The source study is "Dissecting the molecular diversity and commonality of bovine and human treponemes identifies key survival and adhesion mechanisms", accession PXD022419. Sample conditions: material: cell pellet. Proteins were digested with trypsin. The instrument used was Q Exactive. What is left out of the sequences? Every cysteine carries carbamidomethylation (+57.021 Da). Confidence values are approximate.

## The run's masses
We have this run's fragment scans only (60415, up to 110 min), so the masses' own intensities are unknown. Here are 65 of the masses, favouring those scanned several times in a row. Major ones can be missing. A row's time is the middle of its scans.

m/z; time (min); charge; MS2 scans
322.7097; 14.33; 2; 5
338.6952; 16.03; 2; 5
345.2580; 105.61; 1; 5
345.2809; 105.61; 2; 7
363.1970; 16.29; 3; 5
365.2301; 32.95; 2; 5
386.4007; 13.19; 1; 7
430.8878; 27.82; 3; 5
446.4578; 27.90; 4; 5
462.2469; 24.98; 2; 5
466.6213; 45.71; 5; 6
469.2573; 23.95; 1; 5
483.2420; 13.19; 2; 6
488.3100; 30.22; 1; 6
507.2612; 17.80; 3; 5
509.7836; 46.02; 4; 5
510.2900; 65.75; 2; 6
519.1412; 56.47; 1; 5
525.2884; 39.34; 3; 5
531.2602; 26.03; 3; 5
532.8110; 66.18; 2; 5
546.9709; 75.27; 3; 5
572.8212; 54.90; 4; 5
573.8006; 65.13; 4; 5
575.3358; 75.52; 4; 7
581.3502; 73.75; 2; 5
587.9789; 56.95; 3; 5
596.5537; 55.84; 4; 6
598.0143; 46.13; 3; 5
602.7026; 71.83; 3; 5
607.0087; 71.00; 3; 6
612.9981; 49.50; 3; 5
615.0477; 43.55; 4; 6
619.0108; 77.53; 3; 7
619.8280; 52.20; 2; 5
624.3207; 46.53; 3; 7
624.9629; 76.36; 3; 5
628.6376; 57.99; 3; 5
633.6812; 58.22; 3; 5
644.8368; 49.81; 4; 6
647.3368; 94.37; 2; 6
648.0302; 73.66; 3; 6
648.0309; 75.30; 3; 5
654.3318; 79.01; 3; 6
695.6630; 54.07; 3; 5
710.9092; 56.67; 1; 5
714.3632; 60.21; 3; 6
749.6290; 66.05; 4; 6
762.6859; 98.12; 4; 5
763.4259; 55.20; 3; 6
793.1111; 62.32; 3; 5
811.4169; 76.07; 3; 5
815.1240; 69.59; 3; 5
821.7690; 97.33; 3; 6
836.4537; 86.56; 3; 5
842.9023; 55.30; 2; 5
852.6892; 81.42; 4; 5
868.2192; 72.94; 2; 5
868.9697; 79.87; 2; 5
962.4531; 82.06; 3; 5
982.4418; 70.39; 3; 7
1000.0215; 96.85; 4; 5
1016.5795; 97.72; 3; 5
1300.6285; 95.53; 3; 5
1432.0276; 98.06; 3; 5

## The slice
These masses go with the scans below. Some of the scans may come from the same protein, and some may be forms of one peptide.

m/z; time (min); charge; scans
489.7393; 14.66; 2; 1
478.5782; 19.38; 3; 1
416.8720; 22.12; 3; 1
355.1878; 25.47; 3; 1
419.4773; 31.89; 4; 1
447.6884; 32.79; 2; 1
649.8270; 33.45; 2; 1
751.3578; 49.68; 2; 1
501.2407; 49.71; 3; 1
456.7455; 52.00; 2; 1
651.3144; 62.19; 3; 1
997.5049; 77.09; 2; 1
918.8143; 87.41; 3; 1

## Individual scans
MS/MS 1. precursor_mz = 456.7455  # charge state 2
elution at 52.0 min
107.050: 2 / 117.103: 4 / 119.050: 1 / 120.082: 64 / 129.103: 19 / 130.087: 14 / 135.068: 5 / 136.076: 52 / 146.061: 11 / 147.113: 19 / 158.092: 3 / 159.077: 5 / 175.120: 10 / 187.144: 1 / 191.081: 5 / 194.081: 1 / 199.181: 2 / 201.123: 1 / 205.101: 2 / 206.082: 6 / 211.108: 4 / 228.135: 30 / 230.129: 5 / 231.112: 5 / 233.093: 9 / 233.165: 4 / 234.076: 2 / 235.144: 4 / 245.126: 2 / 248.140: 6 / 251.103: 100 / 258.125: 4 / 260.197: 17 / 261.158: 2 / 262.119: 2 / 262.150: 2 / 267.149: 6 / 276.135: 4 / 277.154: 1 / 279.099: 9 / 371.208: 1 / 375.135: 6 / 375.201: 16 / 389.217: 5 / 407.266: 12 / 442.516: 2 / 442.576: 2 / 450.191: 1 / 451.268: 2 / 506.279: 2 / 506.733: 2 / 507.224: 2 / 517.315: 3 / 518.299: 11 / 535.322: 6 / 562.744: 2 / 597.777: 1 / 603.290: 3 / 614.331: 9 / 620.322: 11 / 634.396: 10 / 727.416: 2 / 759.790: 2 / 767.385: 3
Peaks accounted for:
y1 +K 147.113
y2 +L 260.197
y3 +F 407.266
y4 +Q 535.322
y5 +V 634.396
b2 +DY 279.099
y1-H2O 129.103
y1-NH3 130.087
y4-H2O 517.315
y4-NH3 518.299
a2 251.103
int VQ 228.135
int FL-CO 233.165
int QF-CO 248.140
int FL 261.158
int QF 276.135
int VQF 375.201
int QFL 389.217
immonium F 120.082
immonium Y 136.076
Match: DYVQFLK
Conf.: probable, 90%

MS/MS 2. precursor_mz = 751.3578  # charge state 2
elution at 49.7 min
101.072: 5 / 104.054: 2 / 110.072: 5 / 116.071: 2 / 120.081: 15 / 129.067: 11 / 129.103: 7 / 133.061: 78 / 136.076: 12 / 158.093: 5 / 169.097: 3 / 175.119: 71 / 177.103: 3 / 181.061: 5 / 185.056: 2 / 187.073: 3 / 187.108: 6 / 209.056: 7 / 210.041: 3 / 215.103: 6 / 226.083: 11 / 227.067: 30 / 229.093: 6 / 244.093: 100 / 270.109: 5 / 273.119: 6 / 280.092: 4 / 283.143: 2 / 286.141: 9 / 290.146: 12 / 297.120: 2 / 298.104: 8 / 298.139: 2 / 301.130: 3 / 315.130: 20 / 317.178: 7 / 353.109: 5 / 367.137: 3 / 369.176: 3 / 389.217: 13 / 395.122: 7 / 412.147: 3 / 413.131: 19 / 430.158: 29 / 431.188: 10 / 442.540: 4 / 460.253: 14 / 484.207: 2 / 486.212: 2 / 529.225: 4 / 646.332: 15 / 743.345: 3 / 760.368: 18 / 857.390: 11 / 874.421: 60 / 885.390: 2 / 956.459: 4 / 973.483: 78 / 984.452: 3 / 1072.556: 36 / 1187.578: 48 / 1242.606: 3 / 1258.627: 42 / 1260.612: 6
Peaks accounted for:
y1 +R 175.119
y2 +D 290.146
y3 +V 389.217
y4 +A 460.253
y5 +W 646.332
y6 +N 760.368
y7 +N 874.421
y8 +V 973.483
y9 +V 1072.556
y10 +D 1187.578
y11 +A 1258.627
b2 +DQ 244.093
b3 +A 315.130
b4 +D 430.158
b5 +V 529.225
y1-NH3 158.093
y2-NH3 273.119
y6-NH3 743.345
y7-NH3 857.390
y8-NH3 956.459
b2-H2O 226.083
b2-NH3 227.067
b3-H2O 297.120
b3-NH3 298.104
b4-H2O 412.147
b4-NH3 413.131
int AD 187.073
int DV-CO 187.108
int DV 215.103
int NN 229.093
int ADV 286.141
int NW 301.130
int NNWA 486.212
immonium Q 101.072
Match: DQADVVNNWAVDR
Conf.: confident, 99%

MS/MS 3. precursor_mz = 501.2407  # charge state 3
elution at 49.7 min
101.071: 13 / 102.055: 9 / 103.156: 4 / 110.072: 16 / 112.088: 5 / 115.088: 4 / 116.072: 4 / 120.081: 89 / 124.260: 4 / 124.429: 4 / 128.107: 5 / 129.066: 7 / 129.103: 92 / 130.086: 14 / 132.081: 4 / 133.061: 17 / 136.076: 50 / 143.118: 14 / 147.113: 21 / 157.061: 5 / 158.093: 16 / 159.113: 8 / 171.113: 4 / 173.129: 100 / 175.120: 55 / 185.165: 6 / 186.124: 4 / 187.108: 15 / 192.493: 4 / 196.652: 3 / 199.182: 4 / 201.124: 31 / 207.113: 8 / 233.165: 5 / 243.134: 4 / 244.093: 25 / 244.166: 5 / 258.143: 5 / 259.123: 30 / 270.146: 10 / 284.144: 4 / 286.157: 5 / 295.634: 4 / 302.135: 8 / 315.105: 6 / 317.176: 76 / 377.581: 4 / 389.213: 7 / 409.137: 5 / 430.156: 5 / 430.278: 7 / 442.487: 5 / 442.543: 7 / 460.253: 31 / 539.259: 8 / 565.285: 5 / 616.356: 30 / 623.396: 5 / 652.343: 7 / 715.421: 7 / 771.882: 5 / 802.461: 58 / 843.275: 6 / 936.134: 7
The same neutral mass as scan 2, in a different charge state and at about the same time. Recurring here: scan 2's b2, b4, y1, y3 and y4.
Peaks accounted for:
y1 +R 175.120
y3 +VD 389.213
y4 +A 460.253
b2 +DQ 244.093
b4 +AD 430.156
y1-NH3 158.093
immonium Q 101.071
immonium R-NH3 112.088
Match: DQADVVNNWAVDR
Conf.: probable, 90%

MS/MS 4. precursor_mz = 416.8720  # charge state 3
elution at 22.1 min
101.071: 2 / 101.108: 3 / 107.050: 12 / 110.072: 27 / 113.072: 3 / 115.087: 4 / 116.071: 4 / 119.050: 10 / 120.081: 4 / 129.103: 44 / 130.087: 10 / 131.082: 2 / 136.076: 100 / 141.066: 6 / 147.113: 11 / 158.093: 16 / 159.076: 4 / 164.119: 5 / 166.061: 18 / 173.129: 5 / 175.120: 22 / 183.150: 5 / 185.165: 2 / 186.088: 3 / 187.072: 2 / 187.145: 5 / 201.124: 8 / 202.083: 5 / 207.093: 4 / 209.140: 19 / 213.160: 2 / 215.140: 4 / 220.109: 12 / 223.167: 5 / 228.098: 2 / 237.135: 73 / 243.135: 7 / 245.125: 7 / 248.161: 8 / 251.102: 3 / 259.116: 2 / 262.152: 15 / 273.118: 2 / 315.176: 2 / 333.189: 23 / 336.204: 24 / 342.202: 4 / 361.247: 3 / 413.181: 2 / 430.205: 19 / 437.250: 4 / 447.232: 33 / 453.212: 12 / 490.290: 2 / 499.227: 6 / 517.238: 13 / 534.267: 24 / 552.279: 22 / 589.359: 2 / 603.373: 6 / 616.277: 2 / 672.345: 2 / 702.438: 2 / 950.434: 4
Peaks accounted for:
y1 +R 175.120
y2 +S 262.152
y3 +A 333.189
y4 +N 447.232
y5 +S 534.267
b2 +VH 237.135
b3 +V 336.204
b4 +T 437.250
b5 +D 552.279
y1-NH3 158.093
y2-NH3 245.125
y3-H2O 315.176
y4-NH3 430.205
y5-NH3 517.238
a2 209.140
int AS-CO 131.082
int AS-H2O 141.066
int AS 159.076
int VT-CO 173.129
int NA 186.088
int VT 201.124
int SN 202.083
int YS 251.102
int SNA 273.118
int HVTD 453.212
immonium H 110.072
immonium Y 136.076
Match: VHVTDYSNASR
Conf.: confident, 99%

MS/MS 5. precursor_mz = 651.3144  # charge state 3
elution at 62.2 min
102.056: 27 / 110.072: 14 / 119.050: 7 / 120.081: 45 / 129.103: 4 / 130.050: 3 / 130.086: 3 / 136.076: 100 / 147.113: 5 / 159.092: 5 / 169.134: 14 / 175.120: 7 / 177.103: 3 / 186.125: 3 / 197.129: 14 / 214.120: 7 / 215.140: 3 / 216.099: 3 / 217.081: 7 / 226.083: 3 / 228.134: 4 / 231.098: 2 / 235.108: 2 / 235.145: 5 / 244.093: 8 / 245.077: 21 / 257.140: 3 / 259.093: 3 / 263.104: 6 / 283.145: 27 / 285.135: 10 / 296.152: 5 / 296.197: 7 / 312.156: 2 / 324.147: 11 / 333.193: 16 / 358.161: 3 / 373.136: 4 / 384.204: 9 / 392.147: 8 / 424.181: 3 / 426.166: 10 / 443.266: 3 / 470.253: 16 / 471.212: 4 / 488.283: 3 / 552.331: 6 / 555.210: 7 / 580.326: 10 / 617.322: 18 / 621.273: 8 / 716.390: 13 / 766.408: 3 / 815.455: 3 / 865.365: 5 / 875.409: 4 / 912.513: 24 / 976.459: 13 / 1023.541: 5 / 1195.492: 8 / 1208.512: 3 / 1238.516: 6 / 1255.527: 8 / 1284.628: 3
Peaks accounted for:
y1 +K 147.113
y2 +W 333.193
y3 +H 470.253
y4 +F 617.322
y5 +V 716.390
y6 +V 815.455
y7 +P 912.513
y10 +NEE 1284.628
b3 +YFD 426.166
b4 +E 555.210
y1-H2O 129.103
y1-NH3 130.086
y8-H2O 1023.541
a2 283.145
int PV-CO 169.134
int PV 197.129
int NE-CO 216.099
int DE-CO 217.081
int NE-H2O 226.083
int IN 228.134
int EE-CO 231.098
int FD-CO 235.108
int NE 244.093
int DE 245.077
int FH-CO 257.140
int EE 259.093
int FD 263.104
int FH 285.135
int HW-CO 296.152
int PVV 296.197
int HW 324.147
int DEI 358.161
int NEE 373.136
int VFH 384.204
int FDE 392.147
int PVVF 443.266
int FHW 471.212
int PVVFH 580.326
int PVVFHW 766.408
immonium E 102.056
immonium H 110.072
immonium F 120.081
immonium Y 136.076
immonium W 159.092
Match: YFDEINEEPVVFHWK
Conf.: confident, 99%

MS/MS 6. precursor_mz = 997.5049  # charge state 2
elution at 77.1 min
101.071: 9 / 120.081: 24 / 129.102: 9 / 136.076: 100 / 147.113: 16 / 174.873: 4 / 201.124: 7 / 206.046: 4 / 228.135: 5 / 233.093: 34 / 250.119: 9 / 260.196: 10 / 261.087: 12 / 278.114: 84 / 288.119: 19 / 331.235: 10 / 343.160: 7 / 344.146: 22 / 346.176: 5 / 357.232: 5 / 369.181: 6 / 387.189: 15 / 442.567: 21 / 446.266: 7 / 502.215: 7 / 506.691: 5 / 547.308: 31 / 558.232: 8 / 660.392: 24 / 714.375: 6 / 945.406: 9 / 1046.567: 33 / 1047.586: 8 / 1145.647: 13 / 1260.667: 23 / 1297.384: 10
Peaks accounted for:
y1 +K 147.113
y2 +L 260.196
y3 +A 331.235
y4 +D 446.266
y5 +T 547.308
y6 +I 660.392
y10 1046.567
y11 +V 1145.647
y12 +D 1260.667
b2 +YN 278.114
y1-H2O 129.102
b2-NH3 261.087
a2 250.119
int NL 228.135
int SEA 288.119
int NLD 343.160
int LDD 344.146
int VSEA 387.189
immonium Y 136.076
Match: YNLDDLDVSEAVITDALK
Conf.: possible, 50%
Close rivals: YNLDDLDVSEAVITDAIK [possible, 50%]

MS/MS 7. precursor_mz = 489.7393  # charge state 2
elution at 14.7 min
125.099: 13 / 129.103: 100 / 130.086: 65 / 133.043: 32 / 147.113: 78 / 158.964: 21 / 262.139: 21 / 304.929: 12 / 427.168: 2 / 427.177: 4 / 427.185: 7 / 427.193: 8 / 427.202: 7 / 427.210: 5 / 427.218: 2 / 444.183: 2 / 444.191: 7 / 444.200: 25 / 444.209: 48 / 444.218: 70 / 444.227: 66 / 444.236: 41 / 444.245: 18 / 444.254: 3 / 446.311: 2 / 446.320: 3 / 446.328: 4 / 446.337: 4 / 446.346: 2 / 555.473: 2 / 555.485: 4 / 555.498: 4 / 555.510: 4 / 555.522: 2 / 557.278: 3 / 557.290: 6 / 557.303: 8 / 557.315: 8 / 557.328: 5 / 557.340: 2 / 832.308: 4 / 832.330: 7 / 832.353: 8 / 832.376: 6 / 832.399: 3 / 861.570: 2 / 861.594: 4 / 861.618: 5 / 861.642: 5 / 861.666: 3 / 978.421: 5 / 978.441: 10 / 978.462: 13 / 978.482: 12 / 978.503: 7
Peaks accounted for:
y1 +K 147.113
y2 +D 262.139
b4 444.218
b5 +I 557.303
b7 +CD 832.353
y1-H2O 129.103
y1-NH3 130.086
b4-NH3 427.193
prec 978.462
immonium C(cam) 133.043
Match: RTADICDK
Conf.: probable, 90%

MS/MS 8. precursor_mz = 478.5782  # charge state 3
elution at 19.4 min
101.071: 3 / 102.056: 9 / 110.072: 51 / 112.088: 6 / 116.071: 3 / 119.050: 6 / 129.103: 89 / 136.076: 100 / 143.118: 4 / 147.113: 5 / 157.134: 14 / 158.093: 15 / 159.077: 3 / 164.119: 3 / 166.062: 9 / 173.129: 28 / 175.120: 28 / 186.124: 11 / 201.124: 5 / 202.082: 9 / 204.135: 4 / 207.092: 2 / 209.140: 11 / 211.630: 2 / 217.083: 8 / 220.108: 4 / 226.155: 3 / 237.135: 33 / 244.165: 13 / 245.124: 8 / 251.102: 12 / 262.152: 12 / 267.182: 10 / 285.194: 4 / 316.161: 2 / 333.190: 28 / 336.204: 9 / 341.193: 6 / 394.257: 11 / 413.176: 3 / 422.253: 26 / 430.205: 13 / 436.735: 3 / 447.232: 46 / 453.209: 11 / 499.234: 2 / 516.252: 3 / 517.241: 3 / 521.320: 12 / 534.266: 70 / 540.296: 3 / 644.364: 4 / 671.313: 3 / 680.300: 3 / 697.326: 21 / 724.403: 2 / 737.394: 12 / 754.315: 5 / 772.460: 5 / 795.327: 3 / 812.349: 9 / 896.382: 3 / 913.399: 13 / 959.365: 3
Relative to scan 4, the neutral mass is about 185.12 Da heavier. Shared peaks include scan 4's y1, y2, y3, y4 and y5. Moved by the same mass: that scan's b2 to 422.253 (b4 here), b3 to 521.320 (b5 here), b5 to 737.394 (b7 here).
Peaks accounted for:
y1 +R 175.120
y2 +S 262.152
y3 +A 333.190
y4 +N 447.232
y5 +S 534.266
y6 +Y 697.326
y7 +D 812.349
y8 +T 913.399
b2 +GK 186.124
b3 +V 285.194
b4 +H 422.253
b4^2+ 211.630
b5 +V 521.320
b7 +TD 737.394
y1-NH3 158.093
y2-NH3 245.124
y3-NH3 316.161
y4-NH3 430.205
y5-H2O 516.252
y5-NH3 517.241
y6-NH3 680.300
y7-NH3 795.327
y8-NH3 896.382
b3-H2O 267.182
a4 394.257
int AS 159.077
int VT-CO 173.129
int VT 201.124
int SN 202.082
int VH-CO 209.140
int TD 217.083
int VH 237.135
int YS 251.102
int VHV 336.204
int HVTD 453.209
immonium H 110.072
immonium R-NH3 112.088
immonium Y 136.076
Match: GKVHVTDYSNASR
Conf.: confident, 98%

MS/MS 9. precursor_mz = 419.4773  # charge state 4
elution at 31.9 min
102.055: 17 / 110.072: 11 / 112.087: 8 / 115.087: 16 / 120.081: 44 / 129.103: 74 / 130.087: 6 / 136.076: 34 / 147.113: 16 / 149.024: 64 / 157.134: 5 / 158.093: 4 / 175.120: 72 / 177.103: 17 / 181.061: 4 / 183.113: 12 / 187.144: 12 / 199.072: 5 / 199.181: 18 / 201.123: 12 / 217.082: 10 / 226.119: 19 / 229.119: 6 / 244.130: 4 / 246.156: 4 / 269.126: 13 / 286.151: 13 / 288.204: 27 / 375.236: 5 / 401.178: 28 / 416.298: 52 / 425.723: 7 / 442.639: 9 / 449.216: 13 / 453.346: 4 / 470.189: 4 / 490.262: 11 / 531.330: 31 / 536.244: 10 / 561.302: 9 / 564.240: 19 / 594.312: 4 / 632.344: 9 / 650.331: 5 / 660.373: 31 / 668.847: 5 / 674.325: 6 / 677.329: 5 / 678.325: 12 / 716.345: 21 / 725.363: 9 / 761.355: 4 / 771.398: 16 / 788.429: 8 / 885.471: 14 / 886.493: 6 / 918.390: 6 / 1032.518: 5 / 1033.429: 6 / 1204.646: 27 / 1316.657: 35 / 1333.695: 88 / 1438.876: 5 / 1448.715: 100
Peaks accounted for:
y1 +R 175.120
y2 +I 288.204
y3 +K 416.298
y4 +D 531.330
y5 +E 660.373
y6 +Q 788.429
y7 +P 885.471
y9 +RY 1204.646
y10 +E 1333.695
y11 +D 1448.715
y1-NH3 158.093
y6-NH3 771.398
y9-NH3^2+ 594.312
y10-NH3 1316.657
y11-NH3^2+ 716.345
a2 199.181
int LD-CO 201.123
int PQ 226.119
int LD 229.119
int DK 244.130
int ER 286.151
int DER 401.178
int ERY 449.216
int PQED 470.189
int DERY 564.240
immonium E 102.055
immonium R-NH3 112.087
immonium Y 136.076
Match: ILDERYPQEDKIR
Conf.: confident, 99%

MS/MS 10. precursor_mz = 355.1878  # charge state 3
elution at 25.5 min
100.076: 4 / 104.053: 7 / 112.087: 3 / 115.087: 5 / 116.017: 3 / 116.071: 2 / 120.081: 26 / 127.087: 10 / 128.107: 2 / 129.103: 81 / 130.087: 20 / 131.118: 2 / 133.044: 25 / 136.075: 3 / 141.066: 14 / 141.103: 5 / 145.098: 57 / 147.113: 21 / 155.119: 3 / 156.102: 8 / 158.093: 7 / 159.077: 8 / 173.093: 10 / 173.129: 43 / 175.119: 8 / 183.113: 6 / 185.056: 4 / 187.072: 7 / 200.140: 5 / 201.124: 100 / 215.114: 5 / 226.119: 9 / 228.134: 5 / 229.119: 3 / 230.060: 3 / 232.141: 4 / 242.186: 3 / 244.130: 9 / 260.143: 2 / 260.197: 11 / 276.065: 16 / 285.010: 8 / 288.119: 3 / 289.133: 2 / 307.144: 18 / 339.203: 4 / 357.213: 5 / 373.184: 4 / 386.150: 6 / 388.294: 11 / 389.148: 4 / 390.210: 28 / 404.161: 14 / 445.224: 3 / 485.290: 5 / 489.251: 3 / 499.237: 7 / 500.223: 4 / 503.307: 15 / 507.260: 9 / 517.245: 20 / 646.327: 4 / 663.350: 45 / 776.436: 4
Peaks accounted for:
y1 +K 147.113
y2 +L 260.197
y3 +K 388.294
y5 +CD 663.350
y6 +I 776.436
b2 +TA 173.093
b3 +D 288.119
y1-H2O 129.103
y1-NH3 130.087
y2-H2O 242.186
y5-NH3 646.327
a2 145.098
int DKL 357.213
int DIC 389.148
int CDK 404.161
int ICDK 517.245
immonium C(cam) 133.044
Match: TADICDKLK
Conf.: confident, 99%

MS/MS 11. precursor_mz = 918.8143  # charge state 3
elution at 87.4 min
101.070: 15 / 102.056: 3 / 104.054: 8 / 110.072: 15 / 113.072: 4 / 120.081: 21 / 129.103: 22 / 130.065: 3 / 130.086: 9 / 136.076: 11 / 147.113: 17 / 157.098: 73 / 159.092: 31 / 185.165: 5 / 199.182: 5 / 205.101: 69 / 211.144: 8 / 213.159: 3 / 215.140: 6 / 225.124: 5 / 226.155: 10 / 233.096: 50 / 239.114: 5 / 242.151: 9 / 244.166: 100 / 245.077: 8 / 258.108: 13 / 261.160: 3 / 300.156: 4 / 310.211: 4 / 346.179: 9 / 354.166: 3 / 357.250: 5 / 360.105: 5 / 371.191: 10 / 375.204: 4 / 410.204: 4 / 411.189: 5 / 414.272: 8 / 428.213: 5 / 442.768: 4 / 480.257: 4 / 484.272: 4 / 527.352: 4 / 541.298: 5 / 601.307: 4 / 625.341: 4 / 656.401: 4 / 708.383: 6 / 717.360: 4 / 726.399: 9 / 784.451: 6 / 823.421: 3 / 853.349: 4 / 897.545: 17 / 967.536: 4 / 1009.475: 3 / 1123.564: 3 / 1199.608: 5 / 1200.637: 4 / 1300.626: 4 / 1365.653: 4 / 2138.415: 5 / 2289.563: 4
Peaks accounted for:
y1 +K 147.113
y2 +P 244.166
y3 +I 357.250
y4 +G 414.272
y5 +L 527.352
y6 +E 656.401
y7 +Q 784.451
y8 +L 897.545
b2 +TM 233.096
b3 +L 346.179
y1-H2O 129.103
y1-NH3 130.086
y2-H2O 226.155
a2 205.101
int IP 211.144
int TL 215.140
int HT 239.114
int LQ 242.151
int DE 245.077
int QE 258.108
int LF 261.160
int ELG 300.156
int DDE 360.105
int LQE 371.191
int LFN 375.204
int QELG 428.213
int HTLQ 480.257
immonium Q 101.070
immonium E 102.056
immonium M 104.054
immonium H 110.072
immonium F 120.081
immonium W 159.092
Match: TMLFNIHTLQWDDEILQELGIPK
Conf.: confident, 99%

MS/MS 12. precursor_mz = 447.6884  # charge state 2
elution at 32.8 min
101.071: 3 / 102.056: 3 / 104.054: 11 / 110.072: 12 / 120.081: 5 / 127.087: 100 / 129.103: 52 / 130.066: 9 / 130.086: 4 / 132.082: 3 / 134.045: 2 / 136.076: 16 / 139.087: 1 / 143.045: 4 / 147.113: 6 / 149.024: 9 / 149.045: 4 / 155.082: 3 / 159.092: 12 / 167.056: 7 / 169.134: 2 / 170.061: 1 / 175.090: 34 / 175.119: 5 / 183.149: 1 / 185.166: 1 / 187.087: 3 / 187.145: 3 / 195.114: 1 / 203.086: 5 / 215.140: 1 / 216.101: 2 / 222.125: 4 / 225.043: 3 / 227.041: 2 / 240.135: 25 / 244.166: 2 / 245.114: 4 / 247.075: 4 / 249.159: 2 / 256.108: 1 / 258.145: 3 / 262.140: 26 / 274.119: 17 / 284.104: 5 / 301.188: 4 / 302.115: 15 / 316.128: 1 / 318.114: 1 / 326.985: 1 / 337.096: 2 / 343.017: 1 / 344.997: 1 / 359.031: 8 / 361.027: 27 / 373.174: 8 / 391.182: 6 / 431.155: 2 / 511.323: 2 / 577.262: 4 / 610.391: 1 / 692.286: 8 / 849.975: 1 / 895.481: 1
Peaks accounted for:
y1 +D 134.045
y2 +K 262.140
y3 +E 391.182
y4 +W 577.262
y5 +D 692.286
b2 +AM 203.086
b3 +D 318.114
y2-NH3 245.114
y3-H2O 373.174
a2 175.090
int DWE 431.155
immonium E 102.056
immonium M 104.054
immonium W 159.092
Match: AMDWEKD
Conf.: confident, 99%

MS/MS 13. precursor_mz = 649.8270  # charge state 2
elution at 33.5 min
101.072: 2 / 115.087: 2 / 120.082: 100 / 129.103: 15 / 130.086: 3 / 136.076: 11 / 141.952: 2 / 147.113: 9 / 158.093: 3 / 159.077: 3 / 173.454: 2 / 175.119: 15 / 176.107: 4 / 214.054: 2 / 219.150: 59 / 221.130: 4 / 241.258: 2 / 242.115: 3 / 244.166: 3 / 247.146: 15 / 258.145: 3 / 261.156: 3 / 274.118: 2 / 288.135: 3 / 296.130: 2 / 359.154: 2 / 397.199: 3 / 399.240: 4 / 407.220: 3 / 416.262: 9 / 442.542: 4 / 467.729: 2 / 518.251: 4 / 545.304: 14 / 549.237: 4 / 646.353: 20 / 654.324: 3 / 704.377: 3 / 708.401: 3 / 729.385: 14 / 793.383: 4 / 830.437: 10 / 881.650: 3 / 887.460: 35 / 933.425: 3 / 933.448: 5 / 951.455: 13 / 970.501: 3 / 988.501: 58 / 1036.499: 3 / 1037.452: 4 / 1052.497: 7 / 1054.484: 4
Peaks accounted for:
y1 +R 175.119
y3 +QL 416.262
y4 +E 545.304
y5 +T 646.353
y6 +M[Oxidation] 793.383
y6^2+ 397.199
y8 +GT 951.455
y9 +T 1052.497
b2 +VF 247.146
y1-NH3 158.093
y3-NH3 399.240
y6-CH4SO 729.385
y7-CH4SO 830.437
y8-CH4SO 887.460
y8-H2O 933.448
y9-CH4SO 988.501
y9-NH3^2+ 518.251
a2 219.150
int TG 159.077
int TEQ 359.154
immonium Q 101.072
immonium F 120.082
Match: VFTGTM[Oxidation]TEQLR
Conf.: confident, 99%

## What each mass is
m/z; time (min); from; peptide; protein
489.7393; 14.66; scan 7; RTADICDK; glpK
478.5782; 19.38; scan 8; GKVHVTDYSNASR; glpK
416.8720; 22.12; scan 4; VHVTDYSNASR; glpK
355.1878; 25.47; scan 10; TADICDKLK; glpK
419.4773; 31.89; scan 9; ILDERYPQEDKIR; IS630 family transposase (A0A5D5BRH9)
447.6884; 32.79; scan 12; AMDWEKD; glpK
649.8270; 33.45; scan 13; VFTGTM[Oxidation]TEQLR; glpK
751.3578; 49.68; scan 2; DQADVVNNWAVDR; glpK
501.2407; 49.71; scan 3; DQADVVNNWAVDR; glpK
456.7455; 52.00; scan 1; DYVQFLK; IS630 family transposase (A0A5D5BRH9)
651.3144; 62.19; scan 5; YFDEINEEPVVFHWK; IS630 family transposase (A0A5D5BRH9)
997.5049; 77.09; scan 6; YNLDDLDVSEAVITDALK (I or L uncertain); IS630 family transposase (A0A5D5BRH9)
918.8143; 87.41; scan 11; TMLFNIHTLQWDDEILQELGIPK; glpK

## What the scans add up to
- Scans 1, 5, 6 and 9: 4 peptides of IS630 family transposase (FUT82_05390, A0A5D5BRH9, Treponema phagedenis). These scans cover residues 268-287 and 357-389 of its 398 residues.
- Scans 2, 3, 4, 7, 8, 10, 11, 12 and 13: 8 peptides of Glycerol kinase (glpK, A0A0B7GW15, Treponema phagedenis). These scans cover residues 106-115, 175-210, 455-478 and 492-498 of its 498 residues.